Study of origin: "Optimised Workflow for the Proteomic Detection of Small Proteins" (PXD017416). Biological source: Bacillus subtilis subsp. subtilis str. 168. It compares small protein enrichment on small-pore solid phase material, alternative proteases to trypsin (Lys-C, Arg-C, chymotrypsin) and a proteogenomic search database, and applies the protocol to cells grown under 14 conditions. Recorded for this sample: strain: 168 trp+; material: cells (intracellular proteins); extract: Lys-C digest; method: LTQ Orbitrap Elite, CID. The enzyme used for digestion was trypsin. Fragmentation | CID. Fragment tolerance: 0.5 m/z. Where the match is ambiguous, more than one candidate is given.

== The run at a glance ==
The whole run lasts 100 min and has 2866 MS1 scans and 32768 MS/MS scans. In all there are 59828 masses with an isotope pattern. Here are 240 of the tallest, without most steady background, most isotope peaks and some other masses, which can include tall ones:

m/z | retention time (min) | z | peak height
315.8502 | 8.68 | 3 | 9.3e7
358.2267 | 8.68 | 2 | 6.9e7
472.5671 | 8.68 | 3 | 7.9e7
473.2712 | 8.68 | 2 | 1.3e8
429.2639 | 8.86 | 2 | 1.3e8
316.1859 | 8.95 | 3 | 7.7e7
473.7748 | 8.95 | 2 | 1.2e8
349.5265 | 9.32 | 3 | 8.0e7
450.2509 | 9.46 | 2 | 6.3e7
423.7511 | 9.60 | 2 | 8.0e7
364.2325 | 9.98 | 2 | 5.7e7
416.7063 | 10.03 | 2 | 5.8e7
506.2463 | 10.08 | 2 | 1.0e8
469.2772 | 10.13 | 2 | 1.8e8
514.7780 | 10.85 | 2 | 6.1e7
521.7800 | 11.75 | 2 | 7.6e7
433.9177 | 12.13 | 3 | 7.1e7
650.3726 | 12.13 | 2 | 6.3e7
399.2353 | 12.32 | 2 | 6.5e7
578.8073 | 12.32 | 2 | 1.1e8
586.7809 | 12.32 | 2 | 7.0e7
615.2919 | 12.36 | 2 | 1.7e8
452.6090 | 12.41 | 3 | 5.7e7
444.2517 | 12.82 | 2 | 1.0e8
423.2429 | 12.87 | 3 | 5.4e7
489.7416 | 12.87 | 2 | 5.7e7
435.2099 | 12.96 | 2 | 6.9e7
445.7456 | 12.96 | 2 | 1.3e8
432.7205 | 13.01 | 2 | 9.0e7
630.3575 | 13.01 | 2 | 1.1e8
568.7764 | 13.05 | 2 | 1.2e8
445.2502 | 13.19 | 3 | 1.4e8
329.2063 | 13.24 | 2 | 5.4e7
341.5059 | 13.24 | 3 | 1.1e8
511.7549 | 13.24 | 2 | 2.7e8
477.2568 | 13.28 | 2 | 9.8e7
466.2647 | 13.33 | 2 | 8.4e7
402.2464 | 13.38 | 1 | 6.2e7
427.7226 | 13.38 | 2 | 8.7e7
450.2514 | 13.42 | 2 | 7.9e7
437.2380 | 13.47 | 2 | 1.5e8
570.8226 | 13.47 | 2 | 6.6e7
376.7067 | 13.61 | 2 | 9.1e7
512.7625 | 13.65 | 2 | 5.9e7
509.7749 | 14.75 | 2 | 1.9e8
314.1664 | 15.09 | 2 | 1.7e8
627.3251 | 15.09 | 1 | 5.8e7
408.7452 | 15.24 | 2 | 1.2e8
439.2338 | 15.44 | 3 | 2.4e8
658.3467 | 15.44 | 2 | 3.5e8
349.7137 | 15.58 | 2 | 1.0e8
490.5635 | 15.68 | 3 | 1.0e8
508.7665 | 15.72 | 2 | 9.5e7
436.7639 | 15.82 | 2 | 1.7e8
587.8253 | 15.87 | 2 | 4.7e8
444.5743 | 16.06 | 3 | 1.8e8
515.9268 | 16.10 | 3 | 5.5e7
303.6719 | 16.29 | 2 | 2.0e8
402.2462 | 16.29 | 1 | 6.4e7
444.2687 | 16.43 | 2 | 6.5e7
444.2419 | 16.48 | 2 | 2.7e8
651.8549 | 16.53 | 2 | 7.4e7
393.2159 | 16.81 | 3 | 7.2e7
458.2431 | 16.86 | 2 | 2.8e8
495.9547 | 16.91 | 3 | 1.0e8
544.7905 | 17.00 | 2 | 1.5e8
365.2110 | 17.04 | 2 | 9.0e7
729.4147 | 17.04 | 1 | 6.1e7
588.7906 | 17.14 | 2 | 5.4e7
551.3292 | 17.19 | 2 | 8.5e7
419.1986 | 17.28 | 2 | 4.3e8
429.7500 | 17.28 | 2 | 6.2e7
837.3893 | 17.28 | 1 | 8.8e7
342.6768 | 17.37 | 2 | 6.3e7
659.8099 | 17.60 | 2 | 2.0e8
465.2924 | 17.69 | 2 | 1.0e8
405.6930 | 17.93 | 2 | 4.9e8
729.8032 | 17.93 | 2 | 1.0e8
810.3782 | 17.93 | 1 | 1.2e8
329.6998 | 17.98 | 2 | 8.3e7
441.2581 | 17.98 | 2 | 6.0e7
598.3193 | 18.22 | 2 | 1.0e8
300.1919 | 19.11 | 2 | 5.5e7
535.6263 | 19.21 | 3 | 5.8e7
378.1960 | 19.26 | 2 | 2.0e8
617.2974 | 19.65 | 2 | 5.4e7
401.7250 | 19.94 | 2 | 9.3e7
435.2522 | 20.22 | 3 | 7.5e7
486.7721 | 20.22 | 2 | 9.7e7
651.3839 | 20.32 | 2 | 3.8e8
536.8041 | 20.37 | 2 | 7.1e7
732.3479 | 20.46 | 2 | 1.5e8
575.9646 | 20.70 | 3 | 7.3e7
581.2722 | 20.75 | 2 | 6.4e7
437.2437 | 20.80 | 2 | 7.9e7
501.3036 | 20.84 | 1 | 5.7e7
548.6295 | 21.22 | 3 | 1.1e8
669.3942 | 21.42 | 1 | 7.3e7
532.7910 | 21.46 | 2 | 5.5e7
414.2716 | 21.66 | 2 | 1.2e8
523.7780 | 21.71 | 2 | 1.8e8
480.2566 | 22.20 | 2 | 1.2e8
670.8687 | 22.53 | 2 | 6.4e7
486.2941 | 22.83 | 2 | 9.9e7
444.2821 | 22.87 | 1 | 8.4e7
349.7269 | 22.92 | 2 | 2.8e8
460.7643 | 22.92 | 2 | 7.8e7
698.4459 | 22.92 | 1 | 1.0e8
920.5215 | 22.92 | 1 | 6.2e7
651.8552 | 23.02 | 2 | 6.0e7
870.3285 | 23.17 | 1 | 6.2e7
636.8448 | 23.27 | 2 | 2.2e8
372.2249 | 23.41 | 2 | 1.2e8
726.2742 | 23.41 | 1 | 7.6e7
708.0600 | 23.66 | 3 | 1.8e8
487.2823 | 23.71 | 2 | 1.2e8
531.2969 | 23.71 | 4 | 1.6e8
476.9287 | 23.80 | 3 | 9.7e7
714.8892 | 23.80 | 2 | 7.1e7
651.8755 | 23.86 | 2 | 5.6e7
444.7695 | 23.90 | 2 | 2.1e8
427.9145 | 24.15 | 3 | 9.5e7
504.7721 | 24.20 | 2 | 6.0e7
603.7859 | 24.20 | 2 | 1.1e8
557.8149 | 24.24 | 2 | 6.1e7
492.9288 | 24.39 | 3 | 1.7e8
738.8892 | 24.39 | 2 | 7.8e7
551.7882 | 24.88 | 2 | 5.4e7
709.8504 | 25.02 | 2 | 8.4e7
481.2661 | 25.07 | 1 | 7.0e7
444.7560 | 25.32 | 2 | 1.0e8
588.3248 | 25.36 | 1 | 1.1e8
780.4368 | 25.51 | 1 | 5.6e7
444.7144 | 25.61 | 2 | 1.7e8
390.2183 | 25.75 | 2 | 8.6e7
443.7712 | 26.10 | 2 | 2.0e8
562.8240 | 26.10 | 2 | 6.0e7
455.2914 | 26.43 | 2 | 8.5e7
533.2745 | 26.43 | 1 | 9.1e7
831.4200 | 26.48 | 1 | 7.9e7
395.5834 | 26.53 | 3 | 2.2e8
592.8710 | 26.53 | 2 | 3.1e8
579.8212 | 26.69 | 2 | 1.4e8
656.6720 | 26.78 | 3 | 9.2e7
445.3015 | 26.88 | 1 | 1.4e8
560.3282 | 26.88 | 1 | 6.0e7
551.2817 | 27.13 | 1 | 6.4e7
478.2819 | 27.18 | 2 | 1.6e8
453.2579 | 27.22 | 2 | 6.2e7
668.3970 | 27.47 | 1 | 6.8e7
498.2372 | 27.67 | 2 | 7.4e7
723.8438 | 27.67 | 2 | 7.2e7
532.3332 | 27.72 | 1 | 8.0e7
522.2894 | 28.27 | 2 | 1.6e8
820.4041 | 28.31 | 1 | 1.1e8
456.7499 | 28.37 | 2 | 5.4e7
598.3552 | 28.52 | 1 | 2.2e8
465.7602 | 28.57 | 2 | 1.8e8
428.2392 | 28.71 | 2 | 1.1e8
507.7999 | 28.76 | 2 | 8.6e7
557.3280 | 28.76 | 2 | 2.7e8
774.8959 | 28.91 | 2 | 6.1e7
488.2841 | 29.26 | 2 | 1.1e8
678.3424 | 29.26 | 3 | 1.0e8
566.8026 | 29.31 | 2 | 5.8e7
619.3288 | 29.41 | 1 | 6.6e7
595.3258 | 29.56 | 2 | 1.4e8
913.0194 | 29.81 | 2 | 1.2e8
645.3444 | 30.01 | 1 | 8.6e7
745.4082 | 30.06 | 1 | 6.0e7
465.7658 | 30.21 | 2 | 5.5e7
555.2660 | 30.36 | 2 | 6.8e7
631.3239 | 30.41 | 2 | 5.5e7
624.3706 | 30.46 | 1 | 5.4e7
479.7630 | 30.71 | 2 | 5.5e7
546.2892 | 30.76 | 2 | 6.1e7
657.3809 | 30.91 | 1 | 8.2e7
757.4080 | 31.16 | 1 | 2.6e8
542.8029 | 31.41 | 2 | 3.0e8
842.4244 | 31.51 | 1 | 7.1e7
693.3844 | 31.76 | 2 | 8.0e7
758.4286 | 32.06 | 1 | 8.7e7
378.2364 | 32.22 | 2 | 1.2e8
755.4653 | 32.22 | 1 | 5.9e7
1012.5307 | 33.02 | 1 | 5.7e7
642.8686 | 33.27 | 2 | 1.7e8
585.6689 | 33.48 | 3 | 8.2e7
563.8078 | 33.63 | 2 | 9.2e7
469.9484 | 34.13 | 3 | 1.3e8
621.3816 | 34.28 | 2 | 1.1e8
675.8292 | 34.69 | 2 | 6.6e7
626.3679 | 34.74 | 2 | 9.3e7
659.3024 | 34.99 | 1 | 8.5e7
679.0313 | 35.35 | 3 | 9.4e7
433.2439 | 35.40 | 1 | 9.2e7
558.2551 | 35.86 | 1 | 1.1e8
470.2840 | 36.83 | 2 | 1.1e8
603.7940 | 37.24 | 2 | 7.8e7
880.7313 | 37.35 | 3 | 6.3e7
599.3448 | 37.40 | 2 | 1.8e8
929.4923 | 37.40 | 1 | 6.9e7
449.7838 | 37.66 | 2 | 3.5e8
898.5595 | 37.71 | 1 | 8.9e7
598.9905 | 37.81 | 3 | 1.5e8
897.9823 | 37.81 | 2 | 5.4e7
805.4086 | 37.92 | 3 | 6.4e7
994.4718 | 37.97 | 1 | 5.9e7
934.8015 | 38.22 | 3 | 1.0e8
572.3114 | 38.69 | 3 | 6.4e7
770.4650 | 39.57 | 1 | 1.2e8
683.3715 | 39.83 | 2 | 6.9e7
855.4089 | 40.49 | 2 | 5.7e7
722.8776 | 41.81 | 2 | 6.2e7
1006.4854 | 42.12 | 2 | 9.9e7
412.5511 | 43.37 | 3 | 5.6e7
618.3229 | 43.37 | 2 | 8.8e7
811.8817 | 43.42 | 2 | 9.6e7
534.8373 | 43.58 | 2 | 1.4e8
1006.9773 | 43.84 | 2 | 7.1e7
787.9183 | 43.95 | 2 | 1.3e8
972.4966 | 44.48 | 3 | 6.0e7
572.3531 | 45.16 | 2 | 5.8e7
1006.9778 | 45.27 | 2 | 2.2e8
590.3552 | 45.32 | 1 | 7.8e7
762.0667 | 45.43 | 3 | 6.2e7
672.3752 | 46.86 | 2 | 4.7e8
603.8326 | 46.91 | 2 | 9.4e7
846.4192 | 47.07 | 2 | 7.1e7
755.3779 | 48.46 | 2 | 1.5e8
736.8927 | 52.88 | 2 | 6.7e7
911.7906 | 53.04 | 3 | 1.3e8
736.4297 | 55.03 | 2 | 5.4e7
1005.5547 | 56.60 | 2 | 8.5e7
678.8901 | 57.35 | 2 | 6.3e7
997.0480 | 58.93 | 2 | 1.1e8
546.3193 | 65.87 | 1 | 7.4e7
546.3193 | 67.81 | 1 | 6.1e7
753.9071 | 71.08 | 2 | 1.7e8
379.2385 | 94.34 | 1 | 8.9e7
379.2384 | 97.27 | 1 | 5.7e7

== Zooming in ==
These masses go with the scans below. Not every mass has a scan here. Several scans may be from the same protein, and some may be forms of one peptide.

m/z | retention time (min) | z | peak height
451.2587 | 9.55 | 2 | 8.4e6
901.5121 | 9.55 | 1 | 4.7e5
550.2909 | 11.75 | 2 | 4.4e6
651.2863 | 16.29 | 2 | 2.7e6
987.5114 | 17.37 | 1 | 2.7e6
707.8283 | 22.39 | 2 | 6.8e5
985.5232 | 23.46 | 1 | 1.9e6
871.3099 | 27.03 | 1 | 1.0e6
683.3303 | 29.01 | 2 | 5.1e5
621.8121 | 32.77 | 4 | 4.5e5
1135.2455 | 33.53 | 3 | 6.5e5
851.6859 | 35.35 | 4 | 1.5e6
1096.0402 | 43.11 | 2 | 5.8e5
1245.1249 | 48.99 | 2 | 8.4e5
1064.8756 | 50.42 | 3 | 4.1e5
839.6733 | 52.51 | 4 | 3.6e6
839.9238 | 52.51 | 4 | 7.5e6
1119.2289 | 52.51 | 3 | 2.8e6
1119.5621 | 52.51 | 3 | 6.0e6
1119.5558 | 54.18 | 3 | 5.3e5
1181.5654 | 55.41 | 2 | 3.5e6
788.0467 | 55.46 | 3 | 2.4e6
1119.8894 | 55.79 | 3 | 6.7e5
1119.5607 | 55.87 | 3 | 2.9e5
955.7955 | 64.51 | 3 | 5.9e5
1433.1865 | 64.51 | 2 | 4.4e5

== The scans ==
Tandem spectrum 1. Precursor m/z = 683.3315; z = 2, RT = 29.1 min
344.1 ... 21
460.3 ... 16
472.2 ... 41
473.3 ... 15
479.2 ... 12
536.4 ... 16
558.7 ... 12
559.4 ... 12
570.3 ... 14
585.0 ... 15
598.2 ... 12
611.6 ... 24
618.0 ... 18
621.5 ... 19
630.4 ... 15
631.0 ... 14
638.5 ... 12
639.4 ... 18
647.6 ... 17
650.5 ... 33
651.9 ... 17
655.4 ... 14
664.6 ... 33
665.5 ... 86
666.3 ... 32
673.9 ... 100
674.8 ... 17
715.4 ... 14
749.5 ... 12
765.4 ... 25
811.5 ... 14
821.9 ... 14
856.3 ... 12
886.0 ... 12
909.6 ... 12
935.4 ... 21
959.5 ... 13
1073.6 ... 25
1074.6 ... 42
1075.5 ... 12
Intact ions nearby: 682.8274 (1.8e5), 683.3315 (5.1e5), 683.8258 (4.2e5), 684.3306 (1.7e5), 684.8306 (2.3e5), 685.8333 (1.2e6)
Interpreted peaks: 460.3 [y4] | 559.4 [y5] | 959.5 [y9] | 1074.6 [y10] | 673.9 [prec-H2O++] | 1075.5 [y10 isotope]
Best match: YQDGDQ[Deamidated]VVEIAK (low)
From: Uncharacterized protein YqjE (yqjE, P54542), if the peptide is right

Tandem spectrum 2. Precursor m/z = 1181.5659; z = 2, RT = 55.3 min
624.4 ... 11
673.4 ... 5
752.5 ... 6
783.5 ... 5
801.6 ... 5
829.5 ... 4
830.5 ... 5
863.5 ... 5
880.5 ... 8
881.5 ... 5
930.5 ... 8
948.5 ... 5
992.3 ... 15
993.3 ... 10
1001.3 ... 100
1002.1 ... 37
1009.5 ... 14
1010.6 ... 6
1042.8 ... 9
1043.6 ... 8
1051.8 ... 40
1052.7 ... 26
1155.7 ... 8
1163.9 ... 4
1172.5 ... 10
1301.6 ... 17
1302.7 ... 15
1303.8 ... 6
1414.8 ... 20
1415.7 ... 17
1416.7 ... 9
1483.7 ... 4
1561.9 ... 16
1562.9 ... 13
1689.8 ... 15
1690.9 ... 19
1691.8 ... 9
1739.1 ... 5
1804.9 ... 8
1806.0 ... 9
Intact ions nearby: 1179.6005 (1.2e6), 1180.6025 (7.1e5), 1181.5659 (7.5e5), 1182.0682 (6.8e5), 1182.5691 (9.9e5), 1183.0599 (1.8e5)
Interpreted peaks: 624.4 [y5] | 752.5 [y6] | 880.5 [y7] | 1009.5 [y8] | 1172.5 [y9] | 1301.6 [y10] | 1414.8 [y11] | 1561.9 [y12] | 1689.8 [y14] | 1804.9 [y15] | 1001.3 [y17++] | 1051.8 [y18++] | 673.4 [b6] | 801.6 [b8] | 948.5 [b9] | 1739.1 [b15] | 863.5 [y7-NH3] | 1042.8 [y18-H2O++] | 783.5 [b8-H2O] | 930.5 [b9-H2O] | 881.5 [y7 isotope] | 1010.6 [y8 isotope] | 1302.7 [y10 isotope] | 1415.7 [y11 isotope] | 1562.9 [y12 isotope] | 1690.9 [y14 isotope] | 1806.0 [y15 isotope]
Best match: FITPVDGAFLEYEQQSENFK (very high)
From: DNA-directed RNA polymerase subunit epsilon (rpoY, O31718)

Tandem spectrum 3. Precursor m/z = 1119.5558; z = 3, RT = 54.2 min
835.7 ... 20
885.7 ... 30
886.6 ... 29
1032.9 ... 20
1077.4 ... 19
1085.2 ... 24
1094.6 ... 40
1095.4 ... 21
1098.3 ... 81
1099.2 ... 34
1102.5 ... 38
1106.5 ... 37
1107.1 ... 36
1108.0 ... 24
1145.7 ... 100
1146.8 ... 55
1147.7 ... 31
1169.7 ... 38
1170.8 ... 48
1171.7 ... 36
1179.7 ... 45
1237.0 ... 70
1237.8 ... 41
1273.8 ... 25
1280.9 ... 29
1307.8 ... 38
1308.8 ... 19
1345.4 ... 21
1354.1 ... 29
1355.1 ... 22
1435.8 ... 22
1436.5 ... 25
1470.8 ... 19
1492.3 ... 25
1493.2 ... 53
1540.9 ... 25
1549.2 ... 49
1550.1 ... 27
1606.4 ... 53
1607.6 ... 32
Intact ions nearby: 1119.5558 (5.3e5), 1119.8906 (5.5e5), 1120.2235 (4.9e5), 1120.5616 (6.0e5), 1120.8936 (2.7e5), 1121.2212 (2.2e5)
Interpreted peaks: 885.7 [y7] | 1169.7 [y10] | 1106.5 [y19++] | 1145.7 [b9] | 1273.8 [b10] | 1094.6 [b18++] | 1179.7 [b20++] | 1237.0 [b21++] | 1354.1 [b23++] | 1492.3 [b25++] | 1549.2 [b26++] | 835.7 [y14++ or b14-H2O++] | 1146.8 [b9 isotope]
Best match: YNQLLRIEDQLAETAQ[Deamidated]YHGINSFYNLNK (very low) or YNQLLRIEDQLAETAQYHGIN[Deamidated]SFYNLNK (very low) or YNQLLRIEDQLAETAQYHGINSFYN[Deamidated]LNK (very low) or YNQLLRIEDQ[Deamidated]LAETAQYHGINSFYNLNK (very low)
From: Enolase (eno, P37869), if the peptide is right

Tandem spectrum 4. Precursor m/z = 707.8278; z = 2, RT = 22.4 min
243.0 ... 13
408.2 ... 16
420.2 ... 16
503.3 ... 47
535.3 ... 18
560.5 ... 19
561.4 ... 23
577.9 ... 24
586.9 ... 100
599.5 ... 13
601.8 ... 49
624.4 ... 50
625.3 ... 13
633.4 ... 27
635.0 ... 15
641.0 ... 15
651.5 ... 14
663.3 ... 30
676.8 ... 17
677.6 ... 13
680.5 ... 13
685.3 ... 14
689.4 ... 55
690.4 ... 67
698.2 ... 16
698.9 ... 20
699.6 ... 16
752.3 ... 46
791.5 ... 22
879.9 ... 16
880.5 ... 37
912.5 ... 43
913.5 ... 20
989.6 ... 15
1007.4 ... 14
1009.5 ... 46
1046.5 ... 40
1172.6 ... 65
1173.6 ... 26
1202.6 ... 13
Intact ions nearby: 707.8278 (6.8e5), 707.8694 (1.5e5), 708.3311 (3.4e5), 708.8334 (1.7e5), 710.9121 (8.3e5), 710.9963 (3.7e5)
Compared with scan 2, the neutral mass is about 947.48 Da lighter. The peaks in common include that scan's y5, y6, y7, y8 and y9. Shifted by that mass: that scan's b15 to 791.5 (b6 here).
Interpreted peaks: 408.2 [y3] | 624.4 [y5] | 752.3 [y6] | 880.5 [y7] | 1009.5 [y8] | 1172.6 [y9] | 586.9 [y9++] | 651.5 [y10++] | 243.0 [b2] | 535.3 [b4] | 663.3 [b5] | 791.5 [b6] | 1007.4 [b8] | 577.9 [y9-H2O++] | 698.9 [prec-H2O++] | 625.3 [y5 isotope] | 1173.6 [y9 isotope]
Best match: LEYEQQSENFK (very high)
From: DNA-directed RNA polymerase subunit epsilon (rpoY, O31718)

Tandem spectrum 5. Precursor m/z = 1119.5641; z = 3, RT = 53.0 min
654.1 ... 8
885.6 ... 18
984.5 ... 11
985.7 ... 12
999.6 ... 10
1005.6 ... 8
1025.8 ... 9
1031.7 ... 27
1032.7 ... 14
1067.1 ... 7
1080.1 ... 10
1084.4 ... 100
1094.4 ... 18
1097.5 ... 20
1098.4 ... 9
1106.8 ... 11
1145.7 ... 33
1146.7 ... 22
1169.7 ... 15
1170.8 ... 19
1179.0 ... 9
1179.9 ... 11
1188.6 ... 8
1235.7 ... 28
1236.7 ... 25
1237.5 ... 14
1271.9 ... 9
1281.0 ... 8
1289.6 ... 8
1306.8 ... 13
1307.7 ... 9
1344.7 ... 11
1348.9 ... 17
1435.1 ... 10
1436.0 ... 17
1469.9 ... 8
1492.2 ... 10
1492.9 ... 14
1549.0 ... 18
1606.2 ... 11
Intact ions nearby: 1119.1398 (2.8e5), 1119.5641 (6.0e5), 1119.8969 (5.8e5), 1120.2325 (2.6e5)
Interpreted peaks: 999.6 [y8] | 1169.7 [y10] | 1306.8 [y11] | 654.1 [y11++] | 1469.9 [y12] | 985.7 [y17++] | 984.5 [y25+++] | 1145.7 [b9] | 1025.8 [b17++] | 1094.4 [b18++] | 1179.0 [b20++] | 1435.1 [b24++] | 1492.2 [b25++] | 1289.6 [y11-NH3] | 885.6 [y7 or y15++] | 1146.7 [b9 isotope] | 1307.7 [y11 isotope]
Best match: YNQLLRIEDQLAETAQYHGINSFYNLNK picked at isotope +1 (low) or YN[Deamidated]QLLRIEDQLAETAQYHGINSFYNLNK (very low) or YNQLLRIEDQ[Deamidated]LAETAQYHGINSFYNLNK (very low) or YNQLLRIEDQLAETAQ[Deamidated]YHGINSFYNLNK (very low)
From: Enolase (eno, P37869), if the peptide is right

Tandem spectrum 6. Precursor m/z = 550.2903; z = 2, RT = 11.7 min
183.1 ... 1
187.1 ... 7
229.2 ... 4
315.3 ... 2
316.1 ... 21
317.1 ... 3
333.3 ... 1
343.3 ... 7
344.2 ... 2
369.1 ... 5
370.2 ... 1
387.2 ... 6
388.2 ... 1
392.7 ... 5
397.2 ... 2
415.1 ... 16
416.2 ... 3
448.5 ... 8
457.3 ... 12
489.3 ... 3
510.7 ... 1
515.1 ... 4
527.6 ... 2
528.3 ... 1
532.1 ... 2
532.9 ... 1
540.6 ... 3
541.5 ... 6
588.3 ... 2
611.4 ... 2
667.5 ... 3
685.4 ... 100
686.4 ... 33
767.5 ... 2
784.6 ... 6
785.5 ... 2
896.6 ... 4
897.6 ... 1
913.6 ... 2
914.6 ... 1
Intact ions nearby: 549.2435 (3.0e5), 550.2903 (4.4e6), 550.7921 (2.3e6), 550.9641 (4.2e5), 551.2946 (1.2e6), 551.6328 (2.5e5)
Interpreted peaks: 489.3 [y3] | 588.3 [y4] | 685.4 [y5] | 343.3 [y5++] | 784.6 [y6] | 392.7 [y6++] | 457.3 [y7++] | 187.1 [b2] | 316.1 [b3] | 415.1 [b4] | 667.5 [y5-H2O] | 896.6 [y7-NH3] | 448.5 [y7-H2O++] | 387.2 [a4] | 416.2 [b4 isotope] | 686.4 [y5 isotope] | 785.5 [y6 isotope] | 897.6 [y7-NH3 isotope]
Best match: ADEVPVRE[Carbamidomethyl]K (moderate) or ADEVPVREK[Carbamidomethyl] (very low)
From: DNA-directed RNA polymerase subunit epsilon (rpoY, O31718), if the peptide is right

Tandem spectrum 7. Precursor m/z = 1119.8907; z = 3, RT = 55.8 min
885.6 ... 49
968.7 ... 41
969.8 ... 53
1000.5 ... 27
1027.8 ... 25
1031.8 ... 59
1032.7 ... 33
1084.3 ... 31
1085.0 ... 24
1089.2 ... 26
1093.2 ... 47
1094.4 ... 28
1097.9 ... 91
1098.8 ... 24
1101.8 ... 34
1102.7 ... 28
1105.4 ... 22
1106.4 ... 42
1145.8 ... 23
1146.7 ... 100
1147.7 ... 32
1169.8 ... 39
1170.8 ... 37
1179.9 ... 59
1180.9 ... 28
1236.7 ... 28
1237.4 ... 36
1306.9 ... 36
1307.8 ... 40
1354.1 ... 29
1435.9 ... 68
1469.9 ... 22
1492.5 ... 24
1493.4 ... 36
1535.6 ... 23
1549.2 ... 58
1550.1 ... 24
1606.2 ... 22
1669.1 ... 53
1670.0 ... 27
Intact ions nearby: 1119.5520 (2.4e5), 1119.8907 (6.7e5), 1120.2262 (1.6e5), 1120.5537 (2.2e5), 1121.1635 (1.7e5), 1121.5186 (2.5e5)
Interpreted peaks: 885.6 [y7] | 1000.5 [y8] | 1307.8 [y11] | 1031.8 [b8] | 1146.7 [b9] | 1179.9 [b20++] | 1237.4 [b21++] | 1435.9 [b24++] | 1549.2 [b26++] | 1606.2 [b27++] | 1032.7 [b8 isotope] | 1147.7 [b9 isotope]
Best match: YN[Deamidated]QLLRIEDQLAETAQYHGIN[Deamidated]SFYNLNK (very low) or YNQ[Deamidated]LLRIEDQLAETAQYHGIN[Deamidated]SFYNLNK (very low)
From: Enolase (eno, P37869), if the peptide is right

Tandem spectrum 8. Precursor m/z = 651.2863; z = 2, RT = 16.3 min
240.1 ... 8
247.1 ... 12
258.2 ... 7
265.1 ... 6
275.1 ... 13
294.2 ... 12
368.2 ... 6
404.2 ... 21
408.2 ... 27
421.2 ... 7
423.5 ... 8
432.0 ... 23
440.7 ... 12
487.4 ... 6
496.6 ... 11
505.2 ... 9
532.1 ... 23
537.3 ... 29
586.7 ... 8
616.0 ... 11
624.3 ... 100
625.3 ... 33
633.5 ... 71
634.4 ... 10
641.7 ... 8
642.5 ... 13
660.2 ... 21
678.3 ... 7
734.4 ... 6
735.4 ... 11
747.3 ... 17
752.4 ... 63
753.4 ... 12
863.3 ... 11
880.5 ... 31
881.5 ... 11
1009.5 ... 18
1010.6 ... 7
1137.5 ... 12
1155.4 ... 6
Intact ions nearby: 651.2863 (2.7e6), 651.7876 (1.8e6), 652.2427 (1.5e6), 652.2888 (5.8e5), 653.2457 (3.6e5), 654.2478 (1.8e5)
Relative to scan 4, this peptide measures about 113.08 Da lighter. Shared peaks include that scan's y3, y5, y6, y7, y8 and y9++. Moved by the same mass: that scan's b6 to 678.3 (b5 here).
Interpreted peaks: 294.2 [y2] | 408.2 [y3] | 537.3 [y4] | 624.3 [y5] | 752.4 [y6] | 880.5 [y7] | 440.7 [y7++] | 1009.5 [y8] | 505.2 [y8++] | 586.7 [y9++] | 678.3 [b5] | 1155.4 [b9] | 734.4 [y6-H2O] | 735.4 [y6-NH3] | 863.3 [y7-NH3] | 275.1 [b2-H2O] | 404.2 [b3-H2O] | 532.1 [b4-H2O] | 660.2 [b5-H2O] | 747.3 [b6-H2O] | 1137.5 [b9-H2O] | 265.1 [a2] | 642.5 [prec-H2O++] | 625.3 [y5 isotope] | 753.4 [y6 isotope] | 881.5 [y7 isotope] | 1010.6 [y8 isotope]
Best match: EYEQQSENFK (very high)
From: DNA-directed RNA polymerase subunit epsilon (rpoY, O31718)

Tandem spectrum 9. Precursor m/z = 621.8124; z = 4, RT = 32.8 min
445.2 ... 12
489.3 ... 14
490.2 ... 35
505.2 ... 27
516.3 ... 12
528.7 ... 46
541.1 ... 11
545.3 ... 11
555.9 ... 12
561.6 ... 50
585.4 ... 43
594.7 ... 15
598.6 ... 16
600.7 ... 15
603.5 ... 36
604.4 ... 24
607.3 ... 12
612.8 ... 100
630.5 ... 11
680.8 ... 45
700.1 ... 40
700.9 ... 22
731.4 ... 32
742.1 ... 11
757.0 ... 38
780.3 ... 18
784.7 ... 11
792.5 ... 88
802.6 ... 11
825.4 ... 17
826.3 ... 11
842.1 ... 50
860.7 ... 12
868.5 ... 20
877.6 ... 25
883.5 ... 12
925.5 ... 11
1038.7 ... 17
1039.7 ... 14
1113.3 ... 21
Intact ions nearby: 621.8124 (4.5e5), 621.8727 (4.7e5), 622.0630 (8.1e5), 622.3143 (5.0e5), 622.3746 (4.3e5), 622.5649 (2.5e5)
Interpreted peaks: 445.2 [y4] | 516.3 [y5] | 630.5 [y6] | 731.4 [y7] | 802.6 [y8] | 607.3 [b11++] | 757.0 [b14++] | 505.2 [b14+++] | 792.5 [b15++] | 528.7 [b15+++] | 842.1 [b16++] | 561.6 [b16+++] | 877.6 [b17++] | 585.4 [b17+++] | 680.8 [b20+++] | 1113.3 [b22++] | 883.5 [y9-H2O] | 868.5 [b17-H2O++] | 700.1 [b13++ or b21+++] | 780.3 [b7-NH3 or b23+++]
Best match: HRSGETEDSTIADIAVATNAGQIK (very high)
From: Enolase (eno, P37869)

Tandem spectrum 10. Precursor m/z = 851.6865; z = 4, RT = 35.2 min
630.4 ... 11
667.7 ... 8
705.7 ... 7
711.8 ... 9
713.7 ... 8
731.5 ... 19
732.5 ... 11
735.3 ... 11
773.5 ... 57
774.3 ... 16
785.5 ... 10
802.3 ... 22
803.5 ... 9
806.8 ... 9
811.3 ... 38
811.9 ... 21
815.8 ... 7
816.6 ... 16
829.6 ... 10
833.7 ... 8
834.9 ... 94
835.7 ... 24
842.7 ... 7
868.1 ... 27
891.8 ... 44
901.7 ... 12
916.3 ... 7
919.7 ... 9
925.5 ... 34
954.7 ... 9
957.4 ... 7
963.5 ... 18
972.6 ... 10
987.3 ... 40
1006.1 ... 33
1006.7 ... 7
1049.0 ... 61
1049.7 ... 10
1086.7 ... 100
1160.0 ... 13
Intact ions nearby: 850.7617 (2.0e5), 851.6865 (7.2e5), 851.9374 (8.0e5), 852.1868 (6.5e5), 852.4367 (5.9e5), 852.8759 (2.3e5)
Interpreted peaks: 630.4 [y6] | 731.5 [y7] | 901.7 [y9] | 972.6 [y10] | 916.3 [b17++] | 773.5 [b22+++] | 811.3 [b23+++] | 834.9 [b24+++] | 868.1 [b25+++] | 891.8 [b26+++] | 925.5 [b27+++] | 963.5 [b28+++] | 1006.1 [b30+++] | 1049.0 [b31+++] | 1086.7 [b32+++] | 785.5 [y8-NH3] | 732.5 [y7 isotope]
Best match: RAGYTAVISHRSGETEDSTIADIAVATNAGQIK picked at isotope +1 (very low) or R[Deamidated]AGYTAVISHRSGETEDSTIADIAVATNAGQIK (very low)
From: Enolase (eno, P37869), if the peptide is right

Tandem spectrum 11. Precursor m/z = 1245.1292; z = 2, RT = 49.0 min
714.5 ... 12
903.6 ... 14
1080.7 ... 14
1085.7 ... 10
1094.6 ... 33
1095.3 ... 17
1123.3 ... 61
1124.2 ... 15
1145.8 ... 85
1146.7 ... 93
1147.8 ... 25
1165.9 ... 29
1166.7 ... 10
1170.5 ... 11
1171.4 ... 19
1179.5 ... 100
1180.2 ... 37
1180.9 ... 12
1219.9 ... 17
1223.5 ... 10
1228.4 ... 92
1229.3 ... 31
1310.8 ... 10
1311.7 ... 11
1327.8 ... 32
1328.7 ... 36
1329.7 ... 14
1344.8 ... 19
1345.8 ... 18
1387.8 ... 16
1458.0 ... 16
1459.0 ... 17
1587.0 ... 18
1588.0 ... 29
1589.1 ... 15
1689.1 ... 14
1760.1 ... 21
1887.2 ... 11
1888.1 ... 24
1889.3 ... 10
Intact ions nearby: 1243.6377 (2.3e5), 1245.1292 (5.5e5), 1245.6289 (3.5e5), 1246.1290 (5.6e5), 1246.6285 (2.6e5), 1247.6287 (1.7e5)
Interpreted peaks: 903.6 [y8] | 1344.8 [y12] | 1145.8 [b9] | 1458.0 [b12] | 1587.0 [b13] | 1887.2 [b16] | 1179.5 [b20++] | 714.5 [y6-NH3] | 1327.8 [y12-NH3] | 1345.8 [y12 isotope] | 1459.0 [b12 isotope]
Best match: YNQLLRIEDQLAETAQYHGIN (moderate)
From: Enolase (eno, P37869), if the peptide is right

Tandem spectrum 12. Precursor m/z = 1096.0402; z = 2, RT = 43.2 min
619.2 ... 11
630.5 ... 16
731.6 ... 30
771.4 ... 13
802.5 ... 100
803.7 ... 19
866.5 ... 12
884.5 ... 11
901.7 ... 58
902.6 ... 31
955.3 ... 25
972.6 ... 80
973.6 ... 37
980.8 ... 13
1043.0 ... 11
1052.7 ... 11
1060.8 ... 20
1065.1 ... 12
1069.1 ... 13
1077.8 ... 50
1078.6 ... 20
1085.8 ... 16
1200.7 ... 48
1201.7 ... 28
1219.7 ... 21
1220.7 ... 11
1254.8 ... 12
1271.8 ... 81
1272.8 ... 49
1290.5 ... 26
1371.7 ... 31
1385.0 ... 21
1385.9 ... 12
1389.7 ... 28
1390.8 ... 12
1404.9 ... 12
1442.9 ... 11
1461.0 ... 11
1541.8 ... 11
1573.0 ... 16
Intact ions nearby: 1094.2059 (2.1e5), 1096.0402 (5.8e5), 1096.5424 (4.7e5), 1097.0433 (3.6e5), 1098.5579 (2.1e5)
Relative to scan 9, this peptide measures about 293.15 Da lighter. Shared peaks include scan 9's y6, y7 and y8.
Interpreted peaks: 630.5 [y6] | 731.6 [y7] | 802.5 [y8] | 901.7 [y9] | 972.6 [y10] | 1085.8 [y11] | 1200.7 [y12] | 1271.8 [y13] | 1385.0 [y14] | 1573.0 [y16] | 1052.7 [y21++] | 619.2 [b6] | 1219.7 [b12] | 1389.7 [b14] | 1254.8 [y13-NH3] | 1371.7 [b14-H2O] | 803.7 [y8 isotope] | 902.6 [y9 isotope] | 973.6 [y10 isotope] | 1201.7 [y12 isotope] | 1220.7 [b12 isotope] | 1272.8 [y13 isotope] | 1385.9 [y14 isotope] | 1390.8 [b14 isotope]
Best match: SGETEDSTIADIAVATNAGQIK (very high)
From: Enolase (eno, P37869)

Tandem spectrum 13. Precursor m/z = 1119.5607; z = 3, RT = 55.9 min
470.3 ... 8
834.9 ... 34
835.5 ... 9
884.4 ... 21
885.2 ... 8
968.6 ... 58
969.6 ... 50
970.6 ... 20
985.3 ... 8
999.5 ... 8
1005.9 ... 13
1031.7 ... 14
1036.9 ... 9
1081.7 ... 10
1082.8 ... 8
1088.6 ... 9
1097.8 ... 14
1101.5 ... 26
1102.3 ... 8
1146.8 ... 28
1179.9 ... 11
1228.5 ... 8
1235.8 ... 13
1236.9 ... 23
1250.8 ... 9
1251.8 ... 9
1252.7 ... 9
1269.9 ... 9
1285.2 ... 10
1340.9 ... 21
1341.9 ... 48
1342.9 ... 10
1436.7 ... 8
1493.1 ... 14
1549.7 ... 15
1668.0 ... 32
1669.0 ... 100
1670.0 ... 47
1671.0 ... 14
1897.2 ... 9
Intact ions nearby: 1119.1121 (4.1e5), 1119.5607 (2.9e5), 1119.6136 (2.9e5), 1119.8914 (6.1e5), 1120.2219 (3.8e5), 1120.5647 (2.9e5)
Interpreted peaks: 999.5 [y8] | 1669.0 [y14] | 834.9 [y14++] | 1031.7 [b8] | 1146.8 [b9] | 1179.9 [b20++] | 1236.9 [b21++] | 470.3 [y4-H2O] | 1228.5 [y21++ or b21-NH3++] | 1670.0 [y14 isotope]
Best match: YN[Deamidated]QLLRIEDQLAETAQYHGINSFYNLNK (very low) or YNQ[Deamidated]LLRIEDQLAETAQYHGINSFYNLNK (very low) or YNQLLRIEDQLAETAQYHGINSFYNLNK picked at isotope +1 (very low)
From: Enolase (eno, P37869), if the peptide is right

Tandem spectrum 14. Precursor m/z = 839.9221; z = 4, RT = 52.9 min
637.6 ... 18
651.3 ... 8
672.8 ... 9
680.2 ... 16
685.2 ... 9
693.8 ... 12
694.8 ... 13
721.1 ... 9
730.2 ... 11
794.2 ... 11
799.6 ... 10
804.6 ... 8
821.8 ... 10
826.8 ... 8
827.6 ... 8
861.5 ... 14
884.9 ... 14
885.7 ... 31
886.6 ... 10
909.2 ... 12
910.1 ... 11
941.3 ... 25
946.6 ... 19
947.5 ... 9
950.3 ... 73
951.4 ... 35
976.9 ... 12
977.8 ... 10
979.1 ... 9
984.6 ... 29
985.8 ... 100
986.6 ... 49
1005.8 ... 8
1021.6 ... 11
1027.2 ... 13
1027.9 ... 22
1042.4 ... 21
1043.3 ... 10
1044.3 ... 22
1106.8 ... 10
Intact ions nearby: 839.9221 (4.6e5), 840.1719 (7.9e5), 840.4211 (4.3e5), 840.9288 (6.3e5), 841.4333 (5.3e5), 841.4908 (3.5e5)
Interpreted peaks: 651.3 [y5] | 799.6 [y13++] | 950.3 [y16++] | 985.8 [y17++] | 637.6 [b10++] | 693.8 [b11++] | 885.7 [y15++ or y7]
Best match: YNQLLRIEDQLAETAQYHGINSFYNLNK picked at isotope +1 (very low) or YNQLLRIEDQLAETAQYHGINSFYNLN[Deamidated]K (very low) or YNQLLRIEDQLAETAQYHGIN[Deamidated]SFYNLNK (very low) or YNQLLRIEDQLAETAQYHGINSFYN[Deamidated]LNK (very low)
From: Enolase (eno, P37869), if the peptide is right

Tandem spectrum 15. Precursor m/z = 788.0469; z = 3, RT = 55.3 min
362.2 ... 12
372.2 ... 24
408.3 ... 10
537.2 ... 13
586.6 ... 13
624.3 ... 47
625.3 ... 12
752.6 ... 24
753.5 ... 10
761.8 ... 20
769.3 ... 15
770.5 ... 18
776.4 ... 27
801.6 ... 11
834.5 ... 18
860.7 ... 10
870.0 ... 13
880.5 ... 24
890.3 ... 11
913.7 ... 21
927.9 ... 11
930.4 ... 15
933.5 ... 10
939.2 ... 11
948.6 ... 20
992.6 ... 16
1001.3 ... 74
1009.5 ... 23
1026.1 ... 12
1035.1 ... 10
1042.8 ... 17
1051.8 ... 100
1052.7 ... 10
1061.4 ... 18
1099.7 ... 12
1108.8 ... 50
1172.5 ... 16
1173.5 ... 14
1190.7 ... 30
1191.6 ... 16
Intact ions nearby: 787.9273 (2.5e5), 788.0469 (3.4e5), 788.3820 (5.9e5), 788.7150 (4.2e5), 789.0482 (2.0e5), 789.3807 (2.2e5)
The same neutral mass as scan 2, in a different charge state and at about the same time. Shared peaks include scan 2's b8, b9, y5, y7, y8, y9, y17++ and y18++.
Interpreted peaks: 408.3 [y3] | 537.2 [y4] | 624.3 [y5] | 880.5 [y7] | 1009.5 [y8] | 1172.5 [y9] | 1001.3 [y17++] | 1051.8 [y18++] | 362.2 [b3] | 801.6 [b8] | 948.6 [b9] | 1190.7 [b11] | 870.0 [b15++] | 913.7 [b16++] | 1035.1 [b18++] | 1108.8 [b19++] | 1026.1 [b18-H2O++] | 625.3 [y5 isotope] | 1173.5 [y9 isotope] | 1191.6 [b11 isotope]
Best match: FITPVDGAFLEYEQQSENFK (very high)
From: DNA-directed RNA polymerase subunit epsilon (rpoY, O31718)

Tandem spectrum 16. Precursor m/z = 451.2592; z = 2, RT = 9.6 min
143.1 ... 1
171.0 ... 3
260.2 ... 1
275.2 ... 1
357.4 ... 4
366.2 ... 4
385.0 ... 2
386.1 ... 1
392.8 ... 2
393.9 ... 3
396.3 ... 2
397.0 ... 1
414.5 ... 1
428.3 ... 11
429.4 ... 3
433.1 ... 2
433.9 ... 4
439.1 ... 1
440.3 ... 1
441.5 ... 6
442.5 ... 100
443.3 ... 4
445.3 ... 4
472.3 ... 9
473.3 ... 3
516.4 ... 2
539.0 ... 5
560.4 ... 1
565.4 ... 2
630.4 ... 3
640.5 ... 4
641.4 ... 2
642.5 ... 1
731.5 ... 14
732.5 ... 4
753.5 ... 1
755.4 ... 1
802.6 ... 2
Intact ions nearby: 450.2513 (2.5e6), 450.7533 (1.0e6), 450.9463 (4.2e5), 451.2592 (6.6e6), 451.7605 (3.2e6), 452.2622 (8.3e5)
Relative to scan 9, the neutral mass is about 1582.72 Da lighter. Recurring here: that scan's y4, y5, y6 and y7.
Interpreted peaks: 260.2 [y2] | 445.3 [y4] | 516.4 [y5] | 630.4 [y6] | 731.5 [y7] | 366.2 [y7++] | 171.0 [b2] | 755.4 [b8] | 428.3 [y4-NH3] | 357.4 [y7-H2O++] | 442.5 [prec-H2O++] | 732.5 [y7 isotope]
Best match: VATNAGQIK (very high)
From: Enolase (eno, P37869)

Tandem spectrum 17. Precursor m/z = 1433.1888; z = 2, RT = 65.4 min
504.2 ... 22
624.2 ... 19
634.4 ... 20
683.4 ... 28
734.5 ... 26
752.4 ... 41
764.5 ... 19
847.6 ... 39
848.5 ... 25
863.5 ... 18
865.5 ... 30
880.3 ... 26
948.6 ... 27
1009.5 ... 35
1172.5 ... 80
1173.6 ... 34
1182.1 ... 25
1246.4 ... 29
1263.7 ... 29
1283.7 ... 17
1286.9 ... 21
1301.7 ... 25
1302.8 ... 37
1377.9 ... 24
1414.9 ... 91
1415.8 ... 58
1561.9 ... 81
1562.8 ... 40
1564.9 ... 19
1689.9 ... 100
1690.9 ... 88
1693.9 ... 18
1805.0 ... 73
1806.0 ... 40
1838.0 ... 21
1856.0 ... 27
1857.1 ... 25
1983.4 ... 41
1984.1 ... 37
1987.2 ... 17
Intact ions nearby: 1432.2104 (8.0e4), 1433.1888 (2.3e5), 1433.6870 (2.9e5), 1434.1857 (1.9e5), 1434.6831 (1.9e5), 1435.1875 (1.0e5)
Compared with scan 15, this peptide measures about 503.24 Da heavier. The peaks in common include that scan's y5, y7, y8 and y9. Moved by the same mass: scan 15's b3 to 865.5 (b7 here), b11 to 1693.9 (b15 here).
Interpreted peaks: 624.2 [y5] | 752.4 [y6] | 880.3 [y7] | 1009.5 [y8] | 1172.5 [y9] | 1301.7 [y10] | 1414.9 [y11] | 1561.9 [y12] | 1689.9 [y14] | 1805.0 [y15] | 1182.1 [y20++] | 1246.4 [y21++] | 1302.8 [y22++] | 504.2 [b4] | 764.5 [b6] | 865.5 [b7] | 1564.9 [b14] | 1693.9 [b15] | 734.5 [y6-H2O] | 863.5 [y7-NH3] | 1283.7 [y10-H2O] | 634.4 [b5-NH3] | 847.6 [b7-H2O] | 1173.6 [y9 isotope] | 1415.8 [y11 isotope] | 1562.8 [y12 isotope] | 1690.9 [y14 isotope] | 1806.0 [y15 isotope]
Best match: FNIEFITPVDGAFLEYEQQSENFK (very high)
From: DNA-directed RNA polymerase subunit epsilon (rpoY, O31718)

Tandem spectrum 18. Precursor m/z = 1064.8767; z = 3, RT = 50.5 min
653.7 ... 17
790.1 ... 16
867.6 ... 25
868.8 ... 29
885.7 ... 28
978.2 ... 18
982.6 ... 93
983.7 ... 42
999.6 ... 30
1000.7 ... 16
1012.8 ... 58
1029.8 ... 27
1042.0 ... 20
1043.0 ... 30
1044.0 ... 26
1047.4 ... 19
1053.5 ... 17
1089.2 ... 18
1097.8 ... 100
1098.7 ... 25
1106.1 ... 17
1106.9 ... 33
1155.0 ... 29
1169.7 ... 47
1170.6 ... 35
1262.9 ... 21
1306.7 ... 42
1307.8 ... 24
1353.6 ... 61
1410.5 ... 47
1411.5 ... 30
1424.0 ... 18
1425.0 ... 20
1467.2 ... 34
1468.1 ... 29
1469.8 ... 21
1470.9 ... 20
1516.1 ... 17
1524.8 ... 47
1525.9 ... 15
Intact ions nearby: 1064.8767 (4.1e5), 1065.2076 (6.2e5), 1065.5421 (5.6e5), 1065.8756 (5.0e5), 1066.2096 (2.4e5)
Interpreted peaks: 999.6 [y8] | 1169.7 [y10] | 1306.7 [y11] | 1469.8 [y12] | 885.7 [y15++] | 1042.0 [y18++] | 1106.1 [y19++] | 867.6 [b7] | 982.6 [b8] | 1424.0 [b12] | 1524.8 [b13] | 1012.8 [b17++] | 1097.8 [b19++] | 1353.6 [b23++] | 1410.5 [b24++] | 1467.2 [b25++] | 1262.9 [b22-H2O++] | 983.7 [b8 isotope] | 1000.7 [y8 isotope] | 1170.6 [y10 isotope] | 1307.8 [y11 isotope] | 1470.9 [y12 isotope] | 1525.9 [b13 isotope]
Best match: NQLLRIEDQLAETAQYHGINSFYNLNK (very high)
From: Enolase (eno, P37869)

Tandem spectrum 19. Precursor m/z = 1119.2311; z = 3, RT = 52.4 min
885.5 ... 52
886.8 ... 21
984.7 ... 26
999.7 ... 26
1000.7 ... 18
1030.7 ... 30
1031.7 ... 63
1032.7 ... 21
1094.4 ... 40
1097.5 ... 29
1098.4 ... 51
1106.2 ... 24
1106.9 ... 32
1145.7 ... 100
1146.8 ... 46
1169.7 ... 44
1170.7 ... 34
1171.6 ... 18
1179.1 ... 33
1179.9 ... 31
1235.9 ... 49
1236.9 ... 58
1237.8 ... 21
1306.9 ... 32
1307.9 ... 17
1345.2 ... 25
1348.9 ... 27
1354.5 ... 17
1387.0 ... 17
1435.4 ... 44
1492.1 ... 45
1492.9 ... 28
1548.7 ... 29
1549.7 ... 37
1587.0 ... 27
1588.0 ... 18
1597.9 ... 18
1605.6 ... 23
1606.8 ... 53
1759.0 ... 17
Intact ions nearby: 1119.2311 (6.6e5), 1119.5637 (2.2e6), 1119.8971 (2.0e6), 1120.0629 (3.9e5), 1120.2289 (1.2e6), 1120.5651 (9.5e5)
Relative to scan 18, the neutral mass is about 163.06 Da heavier. Shared peaks include that scan's y8, y10, y11 and y19++. Shifted by that mass, divided by the ion's charge: scan 18's b7 to 1030.7 (b8 here), b8 to 1145.7 (b9 here), b12 to 1587.0 (b13 here), b17++ to 1094.4 (b18++ here), b19++ to 1179.1 (b20++ here).
Interpreted peaks: 885.5 [y7] | 999.7 [y8] | 1169.7 [y10] | 1306.9 [y11] | 1597.9 [y13] | 1106.2 [y19++] | 984.7 [y25+++] | 1030.7 [b8] | 1145.7 [b9] | 1587.0 [b13] | 1759.0 [b15] | 1094.4 [b18++] | 1179.1 [b20++] | 1492.1 [b25++] | 1548.7 [b26++] | 1605.6 [b27++] | 1000.7 [y8 isotope] | 1146.8 [b9 isotope] | 1170.7 [y10 isotope] | 1307.9 [y11 isotope] | 1588.0 [b13 isotope]
Best match: YNQLLRIEDQLAETAQYHGINSFYNLNK (high)
From: Enolase (eno, P37869)

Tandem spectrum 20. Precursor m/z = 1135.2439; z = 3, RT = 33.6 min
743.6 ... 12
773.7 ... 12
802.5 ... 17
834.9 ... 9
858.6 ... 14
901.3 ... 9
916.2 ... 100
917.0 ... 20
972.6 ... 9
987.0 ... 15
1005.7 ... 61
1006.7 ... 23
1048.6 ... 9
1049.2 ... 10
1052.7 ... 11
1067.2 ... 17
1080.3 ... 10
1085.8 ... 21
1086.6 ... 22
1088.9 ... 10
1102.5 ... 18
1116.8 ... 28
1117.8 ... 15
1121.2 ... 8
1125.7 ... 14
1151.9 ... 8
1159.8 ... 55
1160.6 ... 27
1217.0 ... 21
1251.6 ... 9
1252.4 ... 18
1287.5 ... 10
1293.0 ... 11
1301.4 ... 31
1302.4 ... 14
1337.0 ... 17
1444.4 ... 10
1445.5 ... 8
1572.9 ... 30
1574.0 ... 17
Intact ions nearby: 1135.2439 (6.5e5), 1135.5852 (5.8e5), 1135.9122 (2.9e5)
Interpreted peaks: 802.5 [y8] | 972.6 [y10] | 1085.8 [y11] | 1052.7 [y21++] | 916.2 [b17++] | 1067.2 [b20++] | 1102.5 [b21++] | 1159.8 [b22++] | 1217.0 [b23++] | 1252.4 [b24++] | 1301.4 [b25++] | 1049.2 [b31+++] | 1151.9 [b22-NH3++] | 1572.9 [y16 or b31++]
Best match: RAGYTAVISHR[Deamidated]SGETEDSTIADIAVATNAGQIK (very low) or RAGYTAVISHRSGETEDSTIADIAVATNAGQIK picked at isotope +1 (very low)
From: Enolase (eno, P37869), if the peptide is right

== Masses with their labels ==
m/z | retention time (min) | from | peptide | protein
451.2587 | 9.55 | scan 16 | VATNAGQIK | eno
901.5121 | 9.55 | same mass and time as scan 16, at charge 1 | VATNAGQIK | eno
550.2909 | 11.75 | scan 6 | ADEVPVRE[Carbamidomethyl]K (uncertain) | rpoY, if the peptide is right
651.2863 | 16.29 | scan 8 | EYEQQSENFK | rpoY
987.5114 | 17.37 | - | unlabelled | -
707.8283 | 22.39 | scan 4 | LEYEQQSENFK | rpoY
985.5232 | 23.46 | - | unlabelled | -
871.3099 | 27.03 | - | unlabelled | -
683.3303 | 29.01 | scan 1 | YQDGDQ[Deamidated]VVEIAK (only a guess) | yqjE, if the peptide is right
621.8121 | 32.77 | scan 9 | HRSGETEDSTIADIAVATNAGQIK | eno
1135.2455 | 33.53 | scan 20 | RAGYTAVISHR[Deamidated]SGETEDSTIADIAVATNAGQIK (only a guess) | eno, if the peptide is right
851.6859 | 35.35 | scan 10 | RAGYTAVISHRSGETEDSTIADIAVATNAGQIK picked at isotope +1 (only a guess) | eno, if the peptide is right
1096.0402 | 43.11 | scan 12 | SGETEDSTIADIAVATNAGQIK | eno
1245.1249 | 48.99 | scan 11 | YNQLLRIEDQLAETAQYHGIN (uncertain) | eno, if the peptide is right
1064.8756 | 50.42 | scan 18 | NQLLRIEDQLAETAQYHGINSFYNLNK | eno
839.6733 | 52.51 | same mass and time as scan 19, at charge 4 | YNQLLRIEDQLAETAQYHGINSFYNLNK | eno
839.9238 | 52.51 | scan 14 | YNQLLRIEDQLAETAQYHGINSFYNLNK picked at isotope +1 (only a guess) | eno, if the peptide is right
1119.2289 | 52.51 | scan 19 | YNQLLRIEDQLAETAQYHGINSFYNLNK | eno
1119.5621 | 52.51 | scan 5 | YNQLLRIEDQLAETAQYHGINSFYNLNK picked at isotope +1 (uncertain) | eno, if the peptide is right
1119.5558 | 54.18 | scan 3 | YNQLLRIEDQLAETAQ[Deamidated]YHGINSFYNLNK (only a guess) | eno, if the peptide is right
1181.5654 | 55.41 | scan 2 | FITPVDGAFLEYEQQSENFK | rpoY
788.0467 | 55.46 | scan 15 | FITPVDGAFLEYEQQSENFK | rpoY
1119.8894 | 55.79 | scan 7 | YN[Deamidated]QLLRIEDQLAETAQYHGIN[Deamidated]SFYNLNK (only a guess) | eno, if the peptide is right
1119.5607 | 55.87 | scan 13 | YN[Deamidated]QLLRIEDQLAETAQYHGINSFYNLNK (only a guess) | eno, if the peptide is right
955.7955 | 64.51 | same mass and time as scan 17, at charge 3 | FNIEFITPVDGAFLEYEQQSENFK | rpoY
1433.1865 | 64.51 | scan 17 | FNIEFITPVDGAFLEYEQQSENFK | rpoY

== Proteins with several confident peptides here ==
- Scans 2, 4, 8, 15 and 17: 4 peptides of DNA-directed RNA polymerase subunit epsilon (rpoY, O31718). These scans cover residues 42-65 of its 69 residues. Scan 6 may belong here too.
- Scans 9, 12, 16, 18 and 19: 5 peptides of Enolase (eno, P37869). These scans cover residues 367-390 and 403-430 of its 430 residues. Scans 3, 5, 7, 10, 11, 13, 14 and 20 may belong here too.